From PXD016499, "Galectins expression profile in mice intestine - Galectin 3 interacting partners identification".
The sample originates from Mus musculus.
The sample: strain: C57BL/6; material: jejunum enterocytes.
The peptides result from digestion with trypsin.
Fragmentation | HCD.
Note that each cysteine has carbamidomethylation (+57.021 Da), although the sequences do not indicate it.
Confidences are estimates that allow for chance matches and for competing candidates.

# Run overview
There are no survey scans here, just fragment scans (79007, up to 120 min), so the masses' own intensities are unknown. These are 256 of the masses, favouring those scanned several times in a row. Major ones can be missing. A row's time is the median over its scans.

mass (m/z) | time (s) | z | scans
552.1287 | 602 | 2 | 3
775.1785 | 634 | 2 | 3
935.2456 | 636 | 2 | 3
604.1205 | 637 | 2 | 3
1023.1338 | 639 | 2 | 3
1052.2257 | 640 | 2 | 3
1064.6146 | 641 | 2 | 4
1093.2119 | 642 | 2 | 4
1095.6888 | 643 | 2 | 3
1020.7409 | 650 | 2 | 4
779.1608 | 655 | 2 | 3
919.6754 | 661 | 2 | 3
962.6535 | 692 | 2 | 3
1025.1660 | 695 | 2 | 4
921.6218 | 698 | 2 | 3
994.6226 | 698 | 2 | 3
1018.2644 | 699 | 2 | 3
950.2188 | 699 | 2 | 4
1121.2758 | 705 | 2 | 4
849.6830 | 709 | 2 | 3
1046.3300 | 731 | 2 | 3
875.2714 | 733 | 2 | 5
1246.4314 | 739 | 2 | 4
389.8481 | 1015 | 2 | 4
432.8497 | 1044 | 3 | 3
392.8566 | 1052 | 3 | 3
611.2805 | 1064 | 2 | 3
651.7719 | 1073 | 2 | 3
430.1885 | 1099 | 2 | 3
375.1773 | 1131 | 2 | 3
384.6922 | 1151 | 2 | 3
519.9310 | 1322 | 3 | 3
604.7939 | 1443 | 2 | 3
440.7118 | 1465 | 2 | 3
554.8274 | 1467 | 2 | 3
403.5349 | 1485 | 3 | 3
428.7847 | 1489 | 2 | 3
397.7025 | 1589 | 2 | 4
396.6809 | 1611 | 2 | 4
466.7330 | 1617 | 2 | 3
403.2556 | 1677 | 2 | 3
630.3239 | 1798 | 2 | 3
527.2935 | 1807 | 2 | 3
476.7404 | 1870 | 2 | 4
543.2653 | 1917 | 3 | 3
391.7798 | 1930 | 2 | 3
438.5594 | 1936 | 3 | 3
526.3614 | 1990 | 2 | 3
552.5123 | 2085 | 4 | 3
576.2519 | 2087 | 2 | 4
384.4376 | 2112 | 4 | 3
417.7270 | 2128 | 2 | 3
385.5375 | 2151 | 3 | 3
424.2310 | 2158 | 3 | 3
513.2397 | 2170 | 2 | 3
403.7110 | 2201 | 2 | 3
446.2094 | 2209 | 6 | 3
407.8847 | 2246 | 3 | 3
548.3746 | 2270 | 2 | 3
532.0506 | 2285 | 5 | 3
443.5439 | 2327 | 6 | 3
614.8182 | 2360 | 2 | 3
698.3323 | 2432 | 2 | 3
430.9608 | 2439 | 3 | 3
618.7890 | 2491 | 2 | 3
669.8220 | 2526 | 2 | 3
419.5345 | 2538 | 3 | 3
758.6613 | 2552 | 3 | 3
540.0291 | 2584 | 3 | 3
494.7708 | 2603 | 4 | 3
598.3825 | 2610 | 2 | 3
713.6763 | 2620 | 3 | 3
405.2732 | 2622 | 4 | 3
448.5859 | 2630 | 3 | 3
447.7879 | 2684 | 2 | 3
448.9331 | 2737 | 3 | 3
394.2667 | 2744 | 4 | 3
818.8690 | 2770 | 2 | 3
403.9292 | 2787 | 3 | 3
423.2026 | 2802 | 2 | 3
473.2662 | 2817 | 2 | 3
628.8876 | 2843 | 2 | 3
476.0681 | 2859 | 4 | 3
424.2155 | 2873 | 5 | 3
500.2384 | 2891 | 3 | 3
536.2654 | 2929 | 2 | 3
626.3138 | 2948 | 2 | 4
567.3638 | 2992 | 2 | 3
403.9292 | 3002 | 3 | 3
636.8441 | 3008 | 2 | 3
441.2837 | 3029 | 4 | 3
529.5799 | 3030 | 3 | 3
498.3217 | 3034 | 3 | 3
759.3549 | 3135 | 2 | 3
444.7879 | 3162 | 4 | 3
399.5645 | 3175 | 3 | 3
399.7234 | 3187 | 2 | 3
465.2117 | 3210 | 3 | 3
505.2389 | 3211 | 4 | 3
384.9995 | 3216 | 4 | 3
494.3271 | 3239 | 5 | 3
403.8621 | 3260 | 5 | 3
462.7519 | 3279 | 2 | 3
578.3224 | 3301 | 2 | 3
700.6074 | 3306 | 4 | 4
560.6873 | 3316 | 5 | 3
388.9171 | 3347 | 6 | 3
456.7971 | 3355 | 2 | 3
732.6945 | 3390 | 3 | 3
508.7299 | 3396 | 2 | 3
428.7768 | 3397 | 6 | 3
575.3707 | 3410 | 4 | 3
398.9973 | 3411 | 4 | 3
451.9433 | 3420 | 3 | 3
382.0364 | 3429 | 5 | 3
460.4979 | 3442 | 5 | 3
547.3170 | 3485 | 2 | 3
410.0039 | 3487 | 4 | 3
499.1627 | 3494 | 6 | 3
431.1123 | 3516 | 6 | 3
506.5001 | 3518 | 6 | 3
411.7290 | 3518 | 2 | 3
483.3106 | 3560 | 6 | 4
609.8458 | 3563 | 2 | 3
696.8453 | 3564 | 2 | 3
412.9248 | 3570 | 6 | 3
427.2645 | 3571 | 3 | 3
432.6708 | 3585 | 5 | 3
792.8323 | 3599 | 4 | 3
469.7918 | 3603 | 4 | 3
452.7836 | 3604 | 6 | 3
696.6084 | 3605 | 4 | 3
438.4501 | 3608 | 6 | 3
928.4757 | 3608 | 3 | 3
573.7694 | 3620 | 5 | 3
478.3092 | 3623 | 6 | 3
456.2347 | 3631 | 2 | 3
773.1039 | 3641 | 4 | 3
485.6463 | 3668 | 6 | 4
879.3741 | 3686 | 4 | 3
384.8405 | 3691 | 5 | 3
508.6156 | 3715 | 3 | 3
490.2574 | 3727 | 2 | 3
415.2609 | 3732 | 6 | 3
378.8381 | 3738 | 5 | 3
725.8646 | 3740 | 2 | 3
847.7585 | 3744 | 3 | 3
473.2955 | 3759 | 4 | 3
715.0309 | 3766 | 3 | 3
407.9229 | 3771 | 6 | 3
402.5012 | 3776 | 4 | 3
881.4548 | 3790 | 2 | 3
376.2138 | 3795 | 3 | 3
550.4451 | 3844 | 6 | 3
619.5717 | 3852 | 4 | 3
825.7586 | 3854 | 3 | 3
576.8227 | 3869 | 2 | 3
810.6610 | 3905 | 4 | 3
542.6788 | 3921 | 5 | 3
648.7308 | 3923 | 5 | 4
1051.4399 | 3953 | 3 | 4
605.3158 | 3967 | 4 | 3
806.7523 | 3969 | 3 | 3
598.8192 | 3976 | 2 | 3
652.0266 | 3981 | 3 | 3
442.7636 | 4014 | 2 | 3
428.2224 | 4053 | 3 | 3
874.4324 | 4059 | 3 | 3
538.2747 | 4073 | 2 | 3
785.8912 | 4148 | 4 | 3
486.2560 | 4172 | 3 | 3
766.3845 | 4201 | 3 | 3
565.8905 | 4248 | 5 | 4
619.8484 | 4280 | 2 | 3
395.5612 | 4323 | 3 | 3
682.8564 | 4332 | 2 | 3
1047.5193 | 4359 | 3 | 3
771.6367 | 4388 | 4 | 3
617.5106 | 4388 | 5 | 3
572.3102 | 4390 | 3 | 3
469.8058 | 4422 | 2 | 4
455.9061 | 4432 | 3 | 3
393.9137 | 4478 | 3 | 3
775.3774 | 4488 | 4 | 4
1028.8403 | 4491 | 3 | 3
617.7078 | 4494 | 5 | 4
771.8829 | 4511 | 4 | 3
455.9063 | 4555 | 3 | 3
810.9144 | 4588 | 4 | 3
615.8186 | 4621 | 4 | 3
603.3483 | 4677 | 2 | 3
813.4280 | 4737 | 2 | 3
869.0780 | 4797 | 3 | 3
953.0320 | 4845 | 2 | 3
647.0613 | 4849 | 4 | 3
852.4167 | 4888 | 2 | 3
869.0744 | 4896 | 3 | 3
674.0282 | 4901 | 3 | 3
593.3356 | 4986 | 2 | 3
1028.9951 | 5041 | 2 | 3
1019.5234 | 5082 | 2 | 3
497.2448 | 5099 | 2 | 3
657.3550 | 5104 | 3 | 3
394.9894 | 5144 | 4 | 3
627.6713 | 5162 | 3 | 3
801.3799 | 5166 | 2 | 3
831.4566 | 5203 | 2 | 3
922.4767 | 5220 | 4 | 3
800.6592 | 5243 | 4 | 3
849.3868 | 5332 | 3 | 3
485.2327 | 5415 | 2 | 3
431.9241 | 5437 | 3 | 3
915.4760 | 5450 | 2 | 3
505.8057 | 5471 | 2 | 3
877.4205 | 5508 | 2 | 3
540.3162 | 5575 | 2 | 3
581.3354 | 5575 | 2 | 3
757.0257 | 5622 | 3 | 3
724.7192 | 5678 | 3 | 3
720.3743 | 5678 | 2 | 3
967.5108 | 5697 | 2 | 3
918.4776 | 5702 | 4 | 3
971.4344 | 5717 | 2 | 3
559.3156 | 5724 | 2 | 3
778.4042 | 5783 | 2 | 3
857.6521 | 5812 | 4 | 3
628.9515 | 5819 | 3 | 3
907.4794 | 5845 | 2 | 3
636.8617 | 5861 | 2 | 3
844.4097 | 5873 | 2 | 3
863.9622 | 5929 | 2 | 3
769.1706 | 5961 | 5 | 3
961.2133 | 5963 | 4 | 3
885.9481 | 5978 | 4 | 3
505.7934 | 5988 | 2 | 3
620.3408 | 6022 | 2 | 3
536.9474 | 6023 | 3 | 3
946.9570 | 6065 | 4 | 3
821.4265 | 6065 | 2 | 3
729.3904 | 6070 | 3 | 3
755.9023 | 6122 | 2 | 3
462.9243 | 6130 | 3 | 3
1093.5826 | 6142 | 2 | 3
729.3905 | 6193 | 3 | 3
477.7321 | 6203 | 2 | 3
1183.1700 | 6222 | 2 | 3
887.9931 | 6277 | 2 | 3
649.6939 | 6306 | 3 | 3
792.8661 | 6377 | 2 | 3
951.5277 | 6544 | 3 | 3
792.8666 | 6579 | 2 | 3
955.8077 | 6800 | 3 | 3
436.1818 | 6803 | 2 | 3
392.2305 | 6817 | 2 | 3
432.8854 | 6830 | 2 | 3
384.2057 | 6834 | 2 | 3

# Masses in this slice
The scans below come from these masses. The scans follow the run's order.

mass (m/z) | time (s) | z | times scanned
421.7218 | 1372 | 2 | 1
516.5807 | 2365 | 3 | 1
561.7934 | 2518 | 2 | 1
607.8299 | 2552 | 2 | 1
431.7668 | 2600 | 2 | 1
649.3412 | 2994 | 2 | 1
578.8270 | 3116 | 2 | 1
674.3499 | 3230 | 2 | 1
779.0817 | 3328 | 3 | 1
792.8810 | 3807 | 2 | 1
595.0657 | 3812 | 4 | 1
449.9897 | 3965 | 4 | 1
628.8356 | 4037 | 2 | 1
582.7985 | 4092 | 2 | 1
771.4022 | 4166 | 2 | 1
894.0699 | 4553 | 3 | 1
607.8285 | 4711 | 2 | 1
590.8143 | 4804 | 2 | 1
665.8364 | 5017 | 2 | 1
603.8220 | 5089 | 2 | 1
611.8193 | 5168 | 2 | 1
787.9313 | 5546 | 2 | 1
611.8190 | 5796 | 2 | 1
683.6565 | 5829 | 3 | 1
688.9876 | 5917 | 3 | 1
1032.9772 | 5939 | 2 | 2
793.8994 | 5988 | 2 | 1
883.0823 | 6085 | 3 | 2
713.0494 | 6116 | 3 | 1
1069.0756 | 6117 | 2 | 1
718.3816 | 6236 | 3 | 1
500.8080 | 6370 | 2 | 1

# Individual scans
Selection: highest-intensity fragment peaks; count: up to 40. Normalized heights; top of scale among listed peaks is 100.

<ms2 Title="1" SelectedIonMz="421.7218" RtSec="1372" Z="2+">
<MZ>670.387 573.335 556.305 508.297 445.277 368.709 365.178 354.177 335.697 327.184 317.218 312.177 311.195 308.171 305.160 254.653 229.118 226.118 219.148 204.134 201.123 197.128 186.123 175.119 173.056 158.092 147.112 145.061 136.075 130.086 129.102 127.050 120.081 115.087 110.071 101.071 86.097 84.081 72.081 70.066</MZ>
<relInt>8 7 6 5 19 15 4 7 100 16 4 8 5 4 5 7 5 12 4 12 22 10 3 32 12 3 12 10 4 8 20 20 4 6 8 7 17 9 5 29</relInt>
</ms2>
Putative peptide: GDPQGALGK (confident, 99%)
Assigned peaks: 70.066 (immonium P), 84.081 (immonium K-NH3), 86.097 (immonium L/I), 101.071 (immonium Q), 129.102 (y1-H2O+), 130.086 (y1-NH3+), 145.061 (a2+), 147.112 (y1+), 173.056 (b2+), 186.123 (y2-H2O+), 204.134 (y2+), 226.118 (internal PQ), 317.218 (y3+), 327.184 (y7-NH3++), 335.697 (y7++), 354.177 (internal PQGA), 445.277 (y5+), 556.305 (y6-NH3+), 573.335 (y6+), 670.387 (y7+)

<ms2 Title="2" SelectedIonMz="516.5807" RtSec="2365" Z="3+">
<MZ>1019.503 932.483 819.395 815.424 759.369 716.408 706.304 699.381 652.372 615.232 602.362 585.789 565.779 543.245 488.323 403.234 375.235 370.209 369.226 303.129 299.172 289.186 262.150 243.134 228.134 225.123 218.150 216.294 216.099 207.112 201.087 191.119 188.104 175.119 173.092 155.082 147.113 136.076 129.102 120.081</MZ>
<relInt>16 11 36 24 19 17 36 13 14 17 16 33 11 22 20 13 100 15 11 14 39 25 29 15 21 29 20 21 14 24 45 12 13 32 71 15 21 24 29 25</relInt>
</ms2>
Putative peptide: AEAEQSILYAHCR (confident, 99%)
Assigned peaks: 136.076 (immonium Y), 173.092 (a2+), 175.119 (y1+), 201.087 (b2+), 543.245 (y4+), 565.779 (y9-NH3++), 706.304 (y5+), 819.395 (y6+), 932.483 (y7+), 1019.503 (y8+)

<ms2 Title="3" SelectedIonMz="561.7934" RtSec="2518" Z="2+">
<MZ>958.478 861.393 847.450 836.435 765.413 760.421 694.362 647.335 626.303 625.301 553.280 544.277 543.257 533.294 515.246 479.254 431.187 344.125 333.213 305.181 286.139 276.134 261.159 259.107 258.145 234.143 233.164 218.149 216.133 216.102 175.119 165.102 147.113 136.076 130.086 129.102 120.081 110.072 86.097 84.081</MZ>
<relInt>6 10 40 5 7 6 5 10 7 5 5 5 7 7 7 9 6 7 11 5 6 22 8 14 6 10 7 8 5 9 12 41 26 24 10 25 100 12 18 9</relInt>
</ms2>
Putative peptide: FQSLNAEVSK (confident, 99%)
Assigned peaks: 84.081 (immonium K-NH3), 86.097 (immonium L/I), 120.081 (immonium F), 129.102 (y1-H2O+), 130.086 (y1-NH3+), 147.113 (y1+), 216.133 (y2-H2O+), 234.143 (y2+), 258.145 (y5-H2O++), 259.107 (b2-NH3+), 276.134 (b2+), 333.213 (y3+), 479.254 (y9-H2O++), 533.294 (y5+), 553.280 (parent-NH3++), 647.335 (y6+), 760.421 (y7+), 847.450 (y8+)

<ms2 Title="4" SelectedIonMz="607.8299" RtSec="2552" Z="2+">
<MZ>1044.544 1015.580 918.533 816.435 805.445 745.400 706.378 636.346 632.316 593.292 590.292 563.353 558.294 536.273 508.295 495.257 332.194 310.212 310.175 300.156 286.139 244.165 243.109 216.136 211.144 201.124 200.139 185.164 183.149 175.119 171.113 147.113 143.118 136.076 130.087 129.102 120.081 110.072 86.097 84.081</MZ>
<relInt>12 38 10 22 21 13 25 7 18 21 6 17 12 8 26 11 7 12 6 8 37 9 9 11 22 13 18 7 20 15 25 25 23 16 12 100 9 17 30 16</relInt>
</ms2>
Putative peptide: VADIALHYANK (confident, 99%)
Assigned peaks: 84.081 (immonium K-NH3), 86.097 (immonium L/I), 110.072 (immonium H), 129.102 (y1-H2O+), 130.087 (y1-NH3+), 136.076 (immonium Y), 143.118 (a2+), 147.113 (y1+), 171.113 (b2+), 286.139 (b3+), 300.156 (internal ADI), 332.194 (y3+), 495.257 (y4+), 558.294 (y10++), 632.316 (y5+), 745.400 (y6+), 816.435 (y7+), 1044.544 (y9+)

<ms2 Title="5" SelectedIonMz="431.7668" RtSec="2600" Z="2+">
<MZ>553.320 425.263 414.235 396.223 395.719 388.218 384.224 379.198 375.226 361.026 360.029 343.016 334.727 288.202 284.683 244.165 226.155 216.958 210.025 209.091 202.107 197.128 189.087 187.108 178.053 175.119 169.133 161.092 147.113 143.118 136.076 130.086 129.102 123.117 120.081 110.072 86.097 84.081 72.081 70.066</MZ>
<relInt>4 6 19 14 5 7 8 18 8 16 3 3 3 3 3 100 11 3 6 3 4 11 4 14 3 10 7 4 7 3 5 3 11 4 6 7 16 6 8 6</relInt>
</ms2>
Putative peptide: (+26)-LGLQHLR (possible, 60%)
Assigned peaks: 86.097 (immonium L/I), 110.072 (immonium H), 169.133 (a2+), 175.119 (y1+), 197.128 (b2+), 288.202 (y2+), 425.263 (y3+), 553.320 (y4+)

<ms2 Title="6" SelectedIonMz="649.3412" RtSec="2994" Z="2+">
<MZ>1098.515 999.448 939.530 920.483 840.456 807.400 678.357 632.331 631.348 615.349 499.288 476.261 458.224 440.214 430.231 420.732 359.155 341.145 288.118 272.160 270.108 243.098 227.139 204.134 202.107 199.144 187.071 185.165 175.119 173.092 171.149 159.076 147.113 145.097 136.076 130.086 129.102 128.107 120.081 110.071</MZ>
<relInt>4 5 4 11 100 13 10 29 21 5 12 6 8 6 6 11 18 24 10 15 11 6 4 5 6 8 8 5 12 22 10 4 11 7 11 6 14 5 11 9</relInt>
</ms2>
Putative peptide: GETAVPGAPETLR (confident, 99%)
Assigned peaks: 145.097 (internal TA-CO), 159.076 (a2+), 173.092 (internal TA), 175.119 (y1+), 187.071 (b2+), 270.108 (b3-H2O+), 272.160 (internal TAV), 288.118 (b3+), 341.145 (b4-H2O+), 359.155 (b4+), 420.732 (y8++), 430.231 (a5+), 440.214 (b5-H2O+), 458.224 (b5+), 615.349 (y5+), 840.456 (y8+), 939.530 (y9+)

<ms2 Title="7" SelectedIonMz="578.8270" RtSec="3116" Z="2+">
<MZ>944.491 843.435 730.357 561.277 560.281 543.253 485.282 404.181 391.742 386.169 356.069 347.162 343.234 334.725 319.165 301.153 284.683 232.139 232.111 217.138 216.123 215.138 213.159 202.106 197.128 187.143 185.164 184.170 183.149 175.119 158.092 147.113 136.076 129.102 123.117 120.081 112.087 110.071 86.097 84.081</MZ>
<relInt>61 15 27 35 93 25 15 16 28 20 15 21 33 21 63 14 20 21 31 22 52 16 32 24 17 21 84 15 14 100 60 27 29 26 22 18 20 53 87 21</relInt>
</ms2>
Putative peptide: IVTLEEEPVK (confident, 99%)
Assigned peaks: 84.081 (immonium K-NH3), 86.097 (immonium L/I), 129.102 (y1-H2O+), 147.113 (y1+), 185.164 (a2+), 213.159 (b2+), 343.234 (y3+), 730.357 (y6+), 843.435 (y7+), 944.491 (y8+)

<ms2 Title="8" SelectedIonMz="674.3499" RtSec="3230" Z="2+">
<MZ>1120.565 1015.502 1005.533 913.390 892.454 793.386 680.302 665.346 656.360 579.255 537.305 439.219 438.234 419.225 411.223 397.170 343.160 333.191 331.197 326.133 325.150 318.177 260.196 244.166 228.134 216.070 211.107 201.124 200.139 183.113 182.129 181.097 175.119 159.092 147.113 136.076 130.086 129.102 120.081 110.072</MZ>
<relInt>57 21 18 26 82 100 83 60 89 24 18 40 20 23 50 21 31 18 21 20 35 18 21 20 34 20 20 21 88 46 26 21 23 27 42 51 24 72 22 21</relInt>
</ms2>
Putative peptide: QVDIVITCTGNK (confident, 99%)
Assigned peaks: 129.102 (y1-H2O+), 130.086 (y1-NH3+), 147.113 (y1+), 200.139 (a2+), 211.107 (b2-NH3+), 228.134 (b2+), 318.177 (y3+), 325.150 (b3-H2O+), 326.133 (b3-NH3+), 343.160 (b3+), 419.225 (y4+), 438.234 (b4-H2O+), 439.219 (b4-NH3+), 537.305 (b5-H2O+), 579.255 (y5+), 665.346 (parent-H2O++), 680.302 (y6+), 793.386 (y7+), 892.454 (y8+), 1005.533 (y9+), 1120.565 (y10+)

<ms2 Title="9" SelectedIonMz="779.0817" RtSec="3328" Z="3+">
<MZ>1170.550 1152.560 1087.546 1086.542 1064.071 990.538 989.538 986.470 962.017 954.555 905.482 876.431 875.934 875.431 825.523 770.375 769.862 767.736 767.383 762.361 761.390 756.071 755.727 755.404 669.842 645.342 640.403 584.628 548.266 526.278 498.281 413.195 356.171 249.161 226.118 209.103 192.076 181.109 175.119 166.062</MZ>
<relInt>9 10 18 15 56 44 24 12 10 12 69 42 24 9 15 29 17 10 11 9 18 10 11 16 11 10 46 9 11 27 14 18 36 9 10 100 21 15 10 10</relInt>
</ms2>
Putative peptide: AHFGLPSVEAEDKEGKPPISVK (probable, 90%)
Assigned peaks: 181.109 (a2+), 209.103 (b2+), 356.171 (b3+), 413.195 (b4+), 498.281 (a5+), 526.278 (b5+), 640.403 (y6+), 755.404 (y21+++), 825.523 (y8+), 905.482 (y17++), 954.555 (y9+), 962.017 (y18++), 990.538 (y19++), 1064.071 (y20++), 1086.542 (b21-NH3++)

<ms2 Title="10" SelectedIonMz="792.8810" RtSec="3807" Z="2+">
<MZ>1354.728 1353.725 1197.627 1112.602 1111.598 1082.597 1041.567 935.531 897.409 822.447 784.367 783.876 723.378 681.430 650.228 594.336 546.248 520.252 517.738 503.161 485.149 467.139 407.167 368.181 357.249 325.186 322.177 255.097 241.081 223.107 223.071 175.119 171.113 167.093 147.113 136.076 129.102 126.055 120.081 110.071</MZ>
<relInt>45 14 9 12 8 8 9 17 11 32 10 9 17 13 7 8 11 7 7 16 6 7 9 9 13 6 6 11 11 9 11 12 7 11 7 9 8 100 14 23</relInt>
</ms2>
Putative peptide: VAFEQFASENEVSK (possible, 60%)
Assigned peaks: 120.081 (immonium F), 129.102 (y1-H2O+), 147.113 (y1+), 171.113 (b2+), 783.876 (parent-H2O++), 784.367 (parent-NH3++)

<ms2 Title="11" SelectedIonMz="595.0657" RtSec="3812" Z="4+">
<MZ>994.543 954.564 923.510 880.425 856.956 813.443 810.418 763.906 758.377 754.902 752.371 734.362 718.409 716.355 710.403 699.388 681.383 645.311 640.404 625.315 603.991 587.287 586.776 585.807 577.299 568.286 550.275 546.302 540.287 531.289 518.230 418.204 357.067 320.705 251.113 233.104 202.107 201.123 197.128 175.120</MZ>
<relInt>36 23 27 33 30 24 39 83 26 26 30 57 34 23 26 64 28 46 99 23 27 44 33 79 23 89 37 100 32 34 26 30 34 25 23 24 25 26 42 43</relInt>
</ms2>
Putative peptide: (ac)-AHFGLPSVEAEDKEGKPPISVK (unlikely, 35%)
Assigned peaks: 201.123 (internal IS), 233.104 (b2-H2O+), 251.113 (b2+), 320.705 (y6++), 550.275 (b5-H2O+), 568.286 (b5+), 603.991 (y17+++), 640.404 (y6+), 699.388 (y13++), 734.362 (b7-H2O+), 752.371 (b7+), 754.902 (y14-H2O++), 763.906 (y14++), 813.443 (y15++), 856.956 (y16++), 954.564 (y9+)

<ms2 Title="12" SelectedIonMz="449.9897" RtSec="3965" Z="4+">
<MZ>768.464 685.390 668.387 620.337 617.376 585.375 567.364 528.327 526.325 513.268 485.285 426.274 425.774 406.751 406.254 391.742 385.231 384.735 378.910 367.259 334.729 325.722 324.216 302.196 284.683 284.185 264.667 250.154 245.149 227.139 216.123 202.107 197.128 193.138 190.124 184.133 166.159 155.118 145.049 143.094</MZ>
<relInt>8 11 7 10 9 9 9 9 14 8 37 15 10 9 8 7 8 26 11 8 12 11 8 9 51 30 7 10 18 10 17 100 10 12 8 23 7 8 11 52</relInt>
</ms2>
Putative peptide: ELDTVTLEDIKEHVR (possible, 60%)
Assigned peaks: 513.268 (y8++), 620.337 (y10++), 668.387 (y5+)

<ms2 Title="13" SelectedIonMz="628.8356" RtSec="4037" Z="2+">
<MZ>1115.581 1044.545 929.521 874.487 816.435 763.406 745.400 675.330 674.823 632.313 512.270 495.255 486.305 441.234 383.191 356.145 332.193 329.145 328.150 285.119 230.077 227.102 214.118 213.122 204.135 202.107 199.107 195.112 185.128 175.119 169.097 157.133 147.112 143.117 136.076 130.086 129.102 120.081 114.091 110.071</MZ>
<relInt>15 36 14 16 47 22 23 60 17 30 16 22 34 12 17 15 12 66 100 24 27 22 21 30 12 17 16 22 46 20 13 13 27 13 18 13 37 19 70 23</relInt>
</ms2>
Against scan 4, the neutral mass is about 42.01 Da heavier. Shared peaks include scan 4's y1+, y3+, y4+, y5+, y6+, y7+ and y9+. Moved by the same mass: scan 4's b2+ to 213.122, b3+ to 328.150.
Putative peptide: (ac)-VADIALHYANK (probable, 85%)
Assigned peaks: 110.071 (immonium H), 114.091 (a1+), 129.102 (y1-H2O+), 130.086 (y1-NH3+), 136.076 (immonium Y), 147.112 (y1+), 185.128 (a2+), 195.112 (b2-H2O+), 213.122 (b2+), 328.150 (b3+), 332.193 (y3+), 441.234 (b4+), 495.255 (y4+), 512.270 (b5+), 632.313 (y5+), 745.400 (y6+), 816.435 (y7+), 929.521 (y8+), 1044.545 (y9+), 1115.581 (y10+)

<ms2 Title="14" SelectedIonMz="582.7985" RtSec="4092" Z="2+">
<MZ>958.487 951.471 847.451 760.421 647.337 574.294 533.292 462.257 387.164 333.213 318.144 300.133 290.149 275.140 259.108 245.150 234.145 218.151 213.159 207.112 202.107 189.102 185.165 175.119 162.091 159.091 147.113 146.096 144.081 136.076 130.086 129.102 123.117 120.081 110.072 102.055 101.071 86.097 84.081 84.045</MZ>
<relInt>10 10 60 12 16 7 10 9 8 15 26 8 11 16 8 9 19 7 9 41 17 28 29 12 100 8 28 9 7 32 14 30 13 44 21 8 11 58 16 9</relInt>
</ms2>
Relative to scan 3, the neutral mass is about 42.01 Da heavier. Recurring here: that scan's y1+, y2+, y3+, y5+, y6+, y7+ and y8+. Shifted by that mass: scan 3's b2+ to 318.144.
Putative peptide: (ac)-FQSLNAEVSK (probable, 85%)
Assigned peaks: 84.045 (immonium E-H2O), 84.081 (immonium K-NH3), 86.097 (immonium L/I), 101.071 (immonium Q), 102.055 (immonium E), 120.081 (immonium F), 129.102 (y1-H2O+), 130.086 (y1-NH3+), 147.113 (y1+), 162.091 (a1+), 234.145 (y2+), 290.149 (a2+), 300.133 (b2-H2O+), 318.144 (b2+), 333.213 (y3+), 387.164 (b3-H2O+), 462.257 (y4+), 533.292 (y5+), 647.337 (y6+), 760.421 (y7+), 847.451 (y8+), 958.487 (y9-NH3+)

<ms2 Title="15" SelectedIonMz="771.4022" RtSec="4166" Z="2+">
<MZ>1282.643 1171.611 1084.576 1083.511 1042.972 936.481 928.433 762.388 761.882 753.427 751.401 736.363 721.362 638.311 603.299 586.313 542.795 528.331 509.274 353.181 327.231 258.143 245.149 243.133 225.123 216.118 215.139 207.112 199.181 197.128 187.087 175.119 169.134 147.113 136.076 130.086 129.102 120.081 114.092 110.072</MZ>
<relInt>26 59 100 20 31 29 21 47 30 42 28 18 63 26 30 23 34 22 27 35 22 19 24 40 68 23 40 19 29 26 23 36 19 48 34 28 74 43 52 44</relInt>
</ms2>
Putative peptide: (ac)-VTQSPSFHLDQLK (unlikely, 35%)
Assigned peaks: 110.072 (immonium H), 114.092 (a1+), 120.081 (immonium F), 129.102 (y1-H2O+), 130.086 (y1-NH3+), 147.113 (y1+), 215.139 (a2+), 225.123 (b2-H2O+), 243.133 (b2+), 353.181 (b3-H2O+), 542.795 (y9++), 586.313 (y10++), 753.427 (y6+), 762.388 (parent-H2O++), 1084.576 (y9+), 1171.611 (y10+), 1282.643 (y11-NH3+)

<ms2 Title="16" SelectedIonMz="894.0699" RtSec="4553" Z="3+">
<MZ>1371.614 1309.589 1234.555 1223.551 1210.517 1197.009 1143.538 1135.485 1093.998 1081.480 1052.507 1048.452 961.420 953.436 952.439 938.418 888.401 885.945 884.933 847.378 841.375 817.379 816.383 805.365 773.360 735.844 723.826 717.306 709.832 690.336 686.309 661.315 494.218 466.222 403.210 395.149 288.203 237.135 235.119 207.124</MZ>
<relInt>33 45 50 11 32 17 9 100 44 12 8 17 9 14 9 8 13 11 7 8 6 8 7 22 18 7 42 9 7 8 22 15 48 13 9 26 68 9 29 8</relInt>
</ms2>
Putative peptide: (+26)-HACVPVDFEEVHVSSNADEEDIR (possible, 60%)
Assigned peaks: 207.124 (a2+), 235.119 (b2+), 237.135 (internal VH), 288.203 (y2+), 395.149 (b3+), 466.222 (a4+), 494.218 (b4+), 661.315 (y5+), 686.309 (y12++), 690.336 (b6+), 717.306 (internal PVDFEE), 723.826 (b12++), 735.844 (y13++), 773.360 (b13++), 805.365 (b7+), 847.378 (y7+), 888.401 (parent-NH3+++), 938.418 (y16++), 952.439 (b8+), 961.420 (y8+), 1048.452 (y9+), 1081.480 (b9+), 1093.998 (y19++), 1135.485 (y10+), 1143.538 (y20++), 1197.009 (b21++), 1210.517 (b10+), 1223.551 (y21++), 1234.555 (y11+), 1309.589 (b11+), 1371.614 (y12+)

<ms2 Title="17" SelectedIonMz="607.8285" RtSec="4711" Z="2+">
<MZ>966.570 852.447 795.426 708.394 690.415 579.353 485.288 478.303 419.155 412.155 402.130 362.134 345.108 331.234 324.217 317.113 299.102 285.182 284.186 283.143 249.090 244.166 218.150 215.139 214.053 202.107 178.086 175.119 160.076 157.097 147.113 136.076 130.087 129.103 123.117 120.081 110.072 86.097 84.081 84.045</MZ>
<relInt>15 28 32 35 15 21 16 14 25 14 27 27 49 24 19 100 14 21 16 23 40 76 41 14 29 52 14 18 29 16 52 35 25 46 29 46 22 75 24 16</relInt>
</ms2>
Putative peptide: TM(ox)YLLGYIPK (confident, 99%)
Assigned peaks: 84.081 (immonium K-NH3), 86.097 (immonium L/I), 129.103 (y1-H2O+), 130.087 (y1-NH3+), 136.076 (immonium Y), 147.113 (y1+), 244.166 (y2+), 249.090 (b2+), 412.155 (b3+), 690.415 (y6+), 966.570 (y8+)

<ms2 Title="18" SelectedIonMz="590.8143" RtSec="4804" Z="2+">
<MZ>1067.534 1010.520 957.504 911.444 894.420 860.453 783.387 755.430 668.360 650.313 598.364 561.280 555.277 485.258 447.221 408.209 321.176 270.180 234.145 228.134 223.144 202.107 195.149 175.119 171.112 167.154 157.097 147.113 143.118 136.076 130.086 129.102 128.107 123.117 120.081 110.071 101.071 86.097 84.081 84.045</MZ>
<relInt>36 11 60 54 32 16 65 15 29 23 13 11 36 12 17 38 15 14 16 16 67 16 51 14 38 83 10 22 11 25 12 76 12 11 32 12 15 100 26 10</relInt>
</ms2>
Putative peptide: LGVQDLFSSSK (confident, 99%)
Assigned peaks: 84.045 (immonium Q-NH3), 84.081 (immonium K-NH3), 86.097 (immonium L/I), 101.071 (immonium Q), 120.081 (immonium F), 129.102 (y1-H2O+), 130.086 (y1-NH3+), 143.118 (a2+), 147.113 (y1+), 157.097 (internal GV), 171.112 (b2+), 228.134 (internal VQ), 234.145 (y2+), 270.180 (b3+), 321.176 (y3+), 408.209 (y4+), 447.221 (y8-H2O++), 555.277 (y5+), 668.360 (y6+), 783.387 (y7+), 860.453 (b8+), 894.420 (y8-NH3+), 911.444 (y8+), 1010.520 (y9+), 1067.534 (y10+)

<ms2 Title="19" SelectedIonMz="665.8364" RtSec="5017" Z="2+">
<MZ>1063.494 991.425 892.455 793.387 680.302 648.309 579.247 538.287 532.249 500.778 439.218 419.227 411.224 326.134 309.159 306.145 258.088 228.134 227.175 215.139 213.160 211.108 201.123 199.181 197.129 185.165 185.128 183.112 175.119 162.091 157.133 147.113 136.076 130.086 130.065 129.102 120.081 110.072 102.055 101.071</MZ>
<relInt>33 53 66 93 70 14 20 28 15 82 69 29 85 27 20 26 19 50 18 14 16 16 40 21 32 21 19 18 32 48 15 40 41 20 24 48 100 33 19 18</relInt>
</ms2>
Against scan 8, the neutral mass is about 17.03 Da lighter. Shared peaks include that scan's y1+, y4+, y6+, y7+ and y8+. Moved by the same mass: scan 8's b2+ to 211.108, b3+ to 326.134.
Putative peptide: (pyro)-QVDIVITCTGNK (confident, 99%)
Assigned peaks: 101.071 (immonium Q), 129.102 (y1-H2O+), 130.086 (y1-NH3+), 147.113 (y1+), 183.112 (a2+), 211.108 (b2+), 326.134 (b3+), 411.224 (a4+), 419.227 (y4+), 439.218 (b4+), 538.287 (b5+), 680.302 (y6+), 793.387 (y7+), 892.455 (y8+)

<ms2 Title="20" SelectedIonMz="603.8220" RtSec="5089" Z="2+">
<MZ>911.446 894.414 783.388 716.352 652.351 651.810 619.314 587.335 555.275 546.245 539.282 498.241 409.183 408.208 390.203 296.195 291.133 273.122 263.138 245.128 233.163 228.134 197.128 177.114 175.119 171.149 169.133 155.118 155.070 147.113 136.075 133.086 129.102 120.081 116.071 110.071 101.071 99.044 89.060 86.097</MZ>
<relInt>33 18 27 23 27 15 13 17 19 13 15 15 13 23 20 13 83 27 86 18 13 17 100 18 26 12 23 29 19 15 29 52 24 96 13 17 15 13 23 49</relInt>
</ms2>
Against scan 18, the neutral mass is about 26.02 Da heavier. Shared peaks include scan 18's y1+, y4+, y5+, y7+ and y8+. Moved by the same mass: scan 18's b2+ to 197.128, b3+ to 296.195.
Putative peptide: (+26)-LGVQDLFSSSK (probable, 85%)
Assigned peaks: 86.097 (immonium L/I), 101.071 (immonium Q), 120.081 (immonium F), 129.102 (y1-H2O+), 147.113 (y1+), 169.133 (a2+), 197.128 (b2+), 228.134 (internal VQ), 296.195 (b3+), 408.208 (y4+), 539.282 (b5+), 555.275 (y5+), 783.388 (y7+), 894.414 (y8-NH3+), 911.446 (y8+)

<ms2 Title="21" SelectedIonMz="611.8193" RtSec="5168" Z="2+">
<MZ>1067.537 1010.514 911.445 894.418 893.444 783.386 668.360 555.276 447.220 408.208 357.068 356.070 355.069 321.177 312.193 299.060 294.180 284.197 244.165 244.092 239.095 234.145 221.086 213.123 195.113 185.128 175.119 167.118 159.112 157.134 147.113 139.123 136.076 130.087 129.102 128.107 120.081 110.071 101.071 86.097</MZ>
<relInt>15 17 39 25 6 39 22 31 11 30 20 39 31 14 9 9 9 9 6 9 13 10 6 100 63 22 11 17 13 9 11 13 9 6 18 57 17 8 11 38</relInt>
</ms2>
Compared with scan 18, the neutral mass is about 42.01 Da heavier. Shared peaks include that scan's y1+, y2+, y3+, y4+, y7+, y8+, y9+ and y10+. Moved by the same mass: that scan's b2+ to 213.123, b3+ to 312.193.
Putative peptide: (ac)-LGVQDLFSSSK (likely, 80%)
Assigned peaks: 86.097 (immonium L/I), 101.071 (immonium Q), 120.081 (immonium F), 128.107 (a1+), 129.102 (y1-H2O+), 130.087 (y1-NH3+), 147.113 (y1+), 185.128 (a2+), 195.113 (b2-H2O+), 213.123 (b2+), 234.145 (y2+), 244.092 (internal QD), 284.197 (a3+), 294.180 (b3-H2O+), 312.193 (b3+), 321.177 (y3+), 408.208 (y4+), 447.220 (y8-H2O++), 555.276 (b5+), 668.360 (b6+), 783.386 (y7+), 893.444 (y8-H2O+), 894.418 (y8-NH3+), 911.445 (y8+), 1010.514 (y9+), 1067.537 (y10+)

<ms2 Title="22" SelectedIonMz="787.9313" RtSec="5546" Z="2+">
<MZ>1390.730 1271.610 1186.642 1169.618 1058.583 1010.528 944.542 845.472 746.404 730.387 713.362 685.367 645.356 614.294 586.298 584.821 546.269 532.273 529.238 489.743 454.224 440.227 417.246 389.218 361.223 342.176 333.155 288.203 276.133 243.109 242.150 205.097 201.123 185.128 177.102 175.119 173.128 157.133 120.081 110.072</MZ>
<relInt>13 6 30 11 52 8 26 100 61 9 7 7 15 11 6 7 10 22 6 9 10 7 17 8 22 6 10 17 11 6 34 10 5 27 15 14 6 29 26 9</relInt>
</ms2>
Putative peptide: ALGFQNVVTIDELR (confident, 99%)
Assigned peaks: 120.081 (immonium F), 157.133 (a2+), 173.128 (internal VT-CO), 175.119 (y1+), 177.102 (internal GF-CO), 185.128 (b2+), 201.123 (internal VT), 205.097 (internal GF), 242.150 (b3+), 243.109 (internal QN), 276.133 (internal FQ), 288.203 (y2+), 333.155 (internal GFQ), 342.176 (internal QNV), 361.223 (a4+), 389.218 (b4+), 417.246 (y3+), 532.273 (y4+), 584.821 (y10-H2O++), 614.294 (b6-NH3+), 645.356 (y5+), 713.362 (b7-NH3+), 730.387 (b7+), 746.404 (y6+), 845.472 (y7+), 944.542 (y8+), 1058.583 (y9+), 1169.618 (y10-NH3+), 1186.642 (y10+), 1390.730 (y12+)

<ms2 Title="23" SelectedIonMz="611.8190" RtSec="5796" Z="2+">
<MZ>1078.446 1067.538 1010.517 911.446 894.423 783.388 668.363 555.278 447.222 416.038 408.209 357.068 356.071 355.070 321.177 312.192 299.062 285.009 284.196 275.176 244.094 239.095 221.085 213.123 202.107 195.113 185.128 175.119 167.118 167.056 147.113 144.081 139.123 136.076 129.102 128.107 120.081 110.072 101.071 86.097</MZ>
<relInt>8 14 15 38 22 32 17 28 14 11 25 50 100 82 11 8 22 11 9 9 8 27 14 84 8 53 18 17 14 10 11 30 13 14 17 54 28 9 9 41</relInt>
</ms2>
Against scan 18, the neutral mass is about 42.01 Da heavier. Shared peaks include that scan's y1+, y3+, y4+, y7+, y8+, y9+ and y10+. Moved by the same mass: that scan's b2+ to 213.123, b3+ to 312.192.
Putative peptide: (ac)-LGVQDLFSSSK (probable, 85%)
Assigned peaks: 86.097 (immonium L/I), 101.071 (immonium Q), 120.081 (immonium F), 128.107 (a1+), 129.102 (y1-H2O+), 147.113 (y1+), 185.128 (a2+), 195.113 (b2-H2O+), 213.123 (b2+), 244.094 (internal QD), 284.196 (a3+), 312.192 (b3+), 321.177 (y3+), 408.209 (y4+), 447.222 (y8-H2O++), 555.278 (b5+), 668.363 (b6+), 783.388 (y7+), 894.423 (y8-NH3+), 911.446 (y8+), 1010.517 (y9+), 1067.538 (y10+)

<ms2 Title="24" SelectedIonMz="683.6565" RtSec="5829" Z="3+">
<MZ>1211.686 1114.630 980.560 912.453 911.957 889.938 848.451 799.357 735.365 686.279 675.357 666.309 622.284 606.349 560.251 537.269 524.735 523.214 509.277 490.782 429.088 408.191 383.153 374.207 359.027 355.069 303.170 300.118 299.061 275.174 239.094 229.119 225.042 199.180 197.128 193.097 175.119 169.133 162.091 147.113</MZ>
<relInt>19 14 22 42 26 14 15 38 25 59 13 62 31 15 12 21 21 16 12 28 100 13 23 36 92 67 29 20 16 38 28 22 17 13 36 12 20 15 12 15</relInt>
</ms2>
Putative peptide: (+26)-LYAYEPSDTALLYDNM(ox)K (probable, 90%)
Assigned peaks: 147.113 (y1+), 275.174 (a2+), 300.118 (internal PSD), 303.170 (b2+), 374.207 (b3+), 408.191 (y3+), 509.277 (a4+), 523.214 (y4+), 537.269 (b4+), 622.284 (y5-CH4SO+), 666.309 (b5+), 686.279 (y5+), 735.365 (y6-CH4SO+), 799.357 (y6+), 848.451 (y7-CH4SO+), 912.453 (y7+)

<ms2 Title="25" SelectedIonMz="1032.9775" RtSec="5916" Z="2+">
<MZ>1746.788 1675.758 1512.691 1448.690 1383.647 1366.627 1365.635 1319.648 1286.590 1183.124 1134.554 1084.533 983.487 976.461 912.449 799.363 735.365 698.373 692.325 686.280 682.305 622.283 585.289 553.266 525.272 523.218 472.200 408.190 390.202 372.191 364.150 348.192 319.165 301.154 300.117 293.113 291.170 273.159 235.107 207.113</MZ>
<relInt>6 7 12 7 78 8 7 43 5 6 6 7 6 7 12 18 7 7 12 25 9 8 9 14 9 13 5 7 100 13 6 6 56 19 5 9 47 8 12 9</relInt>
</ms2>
Compared with scan 24, the neutral mass is about 15.99 Da heavier. The peaks in common include scan 24's y3+, y4+, y5+, y6+ and y7+. Moved by the same mass: that scan's b2+ to 319.165, b3+ to 390.202, b4+ to 553.266, b5+ to 682.305.
Putative peptide: (ac)-LYAYEPSDTALLYDNM(ox)K (likely, 80%)
Assigned peaks: 207.113 (internal YA-CO), 235.107 (internal YA), 291.170 (a2+), 293.113 (internal YE), 300.117 (internal PSD), 301.154 (b2-H2O+), 319.165 (b2+), 364.150 (internal AYE), 372.191 (b3-H2O+), 390.202 (b3+), 408.190 (y3+), 472.200 (internal PSDTA), 523.218 (y4+), 525.272 (a4+), 553.266 (b4+), 585.289 (internal PSDTAL), 622.283 (y5-CH4SO+), 682.305 (b5+), 686.280 (y5+), 692.325 (y12++), 735.365 (y6-CH4SO+), 799.363 (y6+), 912.449 (y7+), 983.487 (y8+), 1084.533 (y9+), 1286.590 (y11+), 1319.648 (y12-CH4SO+), 1365.635 (y12-H2O+), 1366.627 (y12-NH3+), 1383.647 (y12+), 1448.690 (y13-CH4SO+), 1512.691 (y13+), 1675.758 (y14+), 1746.788 (y15+)

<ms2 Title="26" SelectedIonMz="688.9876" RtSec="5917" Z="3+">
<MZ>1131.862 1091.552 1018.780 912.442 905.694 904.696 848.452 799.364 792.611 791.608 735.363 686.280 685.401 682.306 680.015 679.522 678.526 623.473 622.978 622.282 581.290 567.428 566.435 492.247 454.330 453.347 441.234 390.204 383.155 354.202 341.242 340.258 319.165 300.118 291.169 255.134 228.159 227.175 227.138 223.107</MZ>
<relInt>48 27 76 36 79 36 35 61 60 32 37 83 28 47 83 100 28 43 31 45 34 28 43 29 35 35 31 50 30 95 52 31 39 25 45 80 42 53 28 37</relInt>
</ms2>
Putative peptide: (ac)-LYAYEPSDTALLYDNM(ox)K (possible, 40%)
Assigned peaks: 291.169 (a2+), 300.118 (internal PSD), 319.165 (b2+), 390.204 (b3+), 492.247 (y8++), 622.282 (y5-CH4SO+), 682.306 (b5+), 686.280 (y5+), 735.363 (y6-CH4SO+), 799.364 (y6+), 848.452 (y7-CH4SO+), 912.442 (y7+)

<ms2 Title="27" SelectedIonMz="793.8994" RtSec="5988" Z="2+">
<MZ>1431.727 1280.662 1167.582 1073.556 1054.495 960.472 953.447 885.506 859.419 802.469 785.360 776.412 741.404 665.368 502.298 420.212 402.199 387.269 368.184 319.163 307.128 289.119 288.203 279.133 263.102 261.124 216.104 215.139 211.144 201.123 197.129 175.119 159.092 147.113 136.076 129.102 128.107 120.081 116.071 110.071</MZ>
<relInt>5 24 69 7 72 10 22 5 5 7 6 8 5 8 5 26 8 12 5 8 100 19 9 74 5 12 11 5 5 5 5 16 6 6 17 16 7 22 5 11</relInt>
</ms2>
Putative peptide: (ac)-TYIITCQYDVLR (likely, 75%)
Assigned peaks: 116.071 (a1+), 136.076 (immonium Y), 175.119 (y1+), 197.129 (internal IT-H2O), 215.139 (internal IT), 279.133 (a2+), 288.203 (y2+), 289.119 (b2-H2O+), 307.128 (b2+), 387.269 (y3+), 402.199 (b3-H2O+), 420.212 (b3+), 502.298 (y4+), 665.368 (y5+), 953.447 (y7+), 1054.495 (y8+), 1167.582 (y9+), 1280.662 (y10+)

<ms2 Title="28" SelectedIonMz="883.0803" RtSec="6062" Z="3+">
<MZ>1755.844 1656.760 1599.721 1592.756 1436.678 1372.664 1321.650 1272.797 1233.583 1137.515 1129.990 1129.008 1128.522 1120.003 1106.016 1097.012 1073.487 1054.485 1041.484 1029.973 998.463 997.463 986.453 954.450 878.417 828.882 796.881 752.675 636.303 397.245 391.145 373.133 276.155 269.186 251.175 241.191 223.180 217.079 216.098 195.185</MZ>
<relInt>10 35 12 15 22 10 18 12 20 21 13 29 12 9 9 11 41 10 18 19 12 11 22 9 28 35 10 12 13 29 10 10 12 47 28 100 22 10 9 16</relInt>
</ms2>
Putative peptide: no reliable match

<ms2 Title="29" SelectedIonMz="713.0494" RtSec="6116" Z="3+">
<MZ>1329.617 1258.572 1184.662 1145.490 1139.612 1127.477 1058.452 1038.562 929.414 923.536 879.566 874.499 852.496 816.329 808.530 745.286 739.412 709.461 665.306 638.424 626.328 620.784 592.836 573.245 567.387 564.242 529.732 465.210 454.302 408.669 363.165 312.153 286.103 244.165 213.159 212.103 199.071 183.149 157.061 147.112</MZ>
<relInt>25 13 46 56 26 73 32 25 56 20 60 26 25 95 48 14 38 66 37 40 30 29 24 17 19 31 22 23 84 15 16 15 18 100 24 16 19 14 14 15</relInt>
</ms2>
Putative peptide: (+26)-RGTDECAIESIAVAAIPIPK (unlikely, 30%)
Assigned peaks: 147.112 (y1+), 244.165 (y2+), 408.669 (b7++), 454.302 (y4+), 465.210 (b8++), 529.732 (b9++), 564.242 (b10-H2O++), 567.387 (y5+), 573.245 (b10++), 620.784 (b11-H2O++), 638.424 (y6+), 665.306 (b12++), 709.461 (y7+), 745.286 (b6+), 808.530 (y8+), 816.329 (b7+), 879.566 (y9+), 929.414 (b8+), 1058.452 (b9+), 1127.477 (b10-H2O+), 1145.490 (b10+), 1258.572 (b11+), 1329.617 (b12+)

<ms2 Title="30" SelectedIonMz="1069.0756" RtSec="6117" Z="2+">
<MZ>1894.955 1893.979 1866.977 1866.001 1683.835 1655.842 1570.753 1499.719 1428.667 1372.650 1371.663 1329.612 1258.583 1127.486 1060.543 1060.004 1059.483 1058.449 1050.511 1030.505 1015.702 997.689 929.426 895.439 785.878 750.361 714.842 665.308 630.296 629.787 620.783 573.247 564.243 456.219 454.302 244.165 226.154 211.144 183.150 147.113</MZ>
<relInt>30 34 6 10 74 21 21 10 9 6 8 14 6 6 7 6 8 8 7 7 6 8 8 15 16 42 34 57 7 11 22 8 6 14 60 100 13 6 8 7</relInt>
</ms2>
Putative peptide: unidentified

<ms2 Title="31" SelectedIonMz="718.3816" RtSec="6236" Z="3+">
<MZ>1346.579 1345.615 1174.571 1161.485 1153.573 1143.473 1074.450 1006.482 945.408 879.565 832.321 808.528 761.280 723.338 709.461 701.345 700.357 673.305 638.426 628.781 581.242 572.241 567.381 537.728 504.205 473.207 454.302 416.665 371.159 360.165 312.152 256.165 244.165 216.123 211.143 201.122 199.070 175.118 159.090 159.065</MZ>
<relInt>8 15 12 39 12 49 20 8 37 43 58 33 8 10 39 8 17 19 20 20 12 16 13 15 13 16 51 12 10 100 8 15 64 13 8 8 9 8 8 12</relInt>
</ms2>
Putative peptide: (ac)-RGTDECAIESIAVAAIPIPK (unlikely, 25%)
Assigned peaks: 201.122 (internal SI), 211.143 (internal IP), 244.165 (y2+), 256.165 (internal AAI), 416.665 (b7++), 454.302 (y4+), 473.207 (b8++), 537.728 (b9++), 567.381 (y5+), 572.241 (b10-H2O++), 581.242 (b10++), 628.781 (b11-H2O++), 638.426 (y6+), 673.305 (b12++), 709.461 (y7+), 761.280 (b6+), 808.528 (y8+), 832.321 (b7+), 879.565 (y9+), 945.408 (b8+), 1074.450 (b9+), 1143.473 (b10-H2O+), 1161.485 (b10+), 1345.615 (b12+)

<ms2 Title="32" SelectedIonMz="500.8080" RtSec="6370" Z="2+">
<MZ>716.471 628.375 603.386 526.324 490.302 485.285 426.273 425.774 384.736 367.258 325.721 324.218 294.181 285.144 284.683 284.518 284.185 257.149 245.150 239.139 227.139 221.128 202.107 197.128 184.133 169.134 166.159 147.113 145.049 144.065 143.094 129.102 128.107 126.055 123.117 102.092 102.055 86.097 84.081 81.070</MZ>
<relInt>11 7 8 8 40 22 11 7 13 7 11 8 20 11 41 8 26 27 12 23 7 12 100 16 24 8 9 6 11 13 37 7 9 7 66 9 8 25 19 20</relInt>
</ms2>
Putative peptide: (ac)-EILIPVFK (probable, 85%)
Assigned peaks: 84.081 (immonium K-NH3), 86.097 (immonium L/I), 102.055 (immonium E), 129.102 (y1-H2O+), 144.065 (a1+), 147.113 (y1+), 257.149 (a2+), 285.144 (b2+), 294.181 (y2+), 490.302 (y4+), 603.386 (y5+), 716.471 (y6+)

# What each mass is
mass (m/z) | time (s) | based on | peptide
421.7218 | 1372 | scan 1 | GDPQGALGK
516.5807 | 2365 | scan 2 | AEAEQSILYAHCR
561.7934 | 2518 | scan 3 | FQSLNAEVSK
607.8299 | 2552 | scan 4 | VADIALHYANK
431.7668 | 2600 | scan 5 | (+26)-LGLQHLR (uncertain)
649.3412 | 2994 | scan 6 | GETAVPGAPETLR
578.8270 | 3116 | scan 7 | IVTLEEEPVK
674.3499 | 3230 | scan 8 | QVDIVITCTGNK
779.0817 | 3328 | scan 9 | AHFGLPSVEAEDKEGKPPISVK
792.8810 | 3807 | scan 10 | VAFEQFASENEVSK (uncertain)
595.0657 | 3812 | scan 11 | (ac)-AHFGLPSVEAEDKEGKPPISVK (only a guess)
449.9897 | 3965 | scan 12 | ELDTVTLEDIKEHVR (uncertain)
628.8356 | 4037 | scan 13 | (ac)-VADIALHYANK
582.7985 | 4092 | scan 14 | (ac)-FQSLNAEVSK
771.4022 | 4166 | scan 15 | (ac)-VTQSPSFHLDQLK (only a guess)
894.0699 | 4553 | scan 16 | (+26)-HACVPVDFEEVHVSSNADEEDIR (uncertain)
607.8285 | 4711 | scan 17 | TM(ox)YLLGYIPK
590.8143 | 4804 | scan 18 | LGVQDLFSSSK
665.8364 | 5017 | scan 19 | (pyro)-QVDIVITCTGNK
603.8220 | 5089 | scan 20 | (+26)-LGVQDLFSSSK
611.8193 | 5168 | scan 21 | (ac)-LGVQDLFSSSK (uncertain)
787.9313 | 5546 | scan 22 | ALGFQNVVTIDELR
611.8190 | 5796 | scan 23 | (ac)-LGVQDLFSSSK
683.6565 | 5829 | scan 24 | (+26)-LYAYEPSDTALLYDNM(ox)K
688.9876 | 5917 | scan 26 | (ac)-LYAYEPSDTALLYDNM(ox)K (only a guess)
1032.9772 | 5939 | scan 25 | (ac)-LYAYEPSDTALLYDNM(ox)K (uncertain)
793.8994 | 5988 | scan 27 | (ac)-TYIITCQYDVLR (uncertain)
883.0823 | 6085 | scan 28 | unknown
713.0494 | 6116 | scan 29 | (+26)-RGTDECAIESIAVAAIPIPK (only a guess)
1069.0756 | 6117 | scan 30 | unknown
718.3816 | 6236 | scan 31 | (ac)-RGTDECAIESIAVAAIPIPK (only a guess)
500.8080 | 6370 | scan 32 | (ac)-EILIPVFK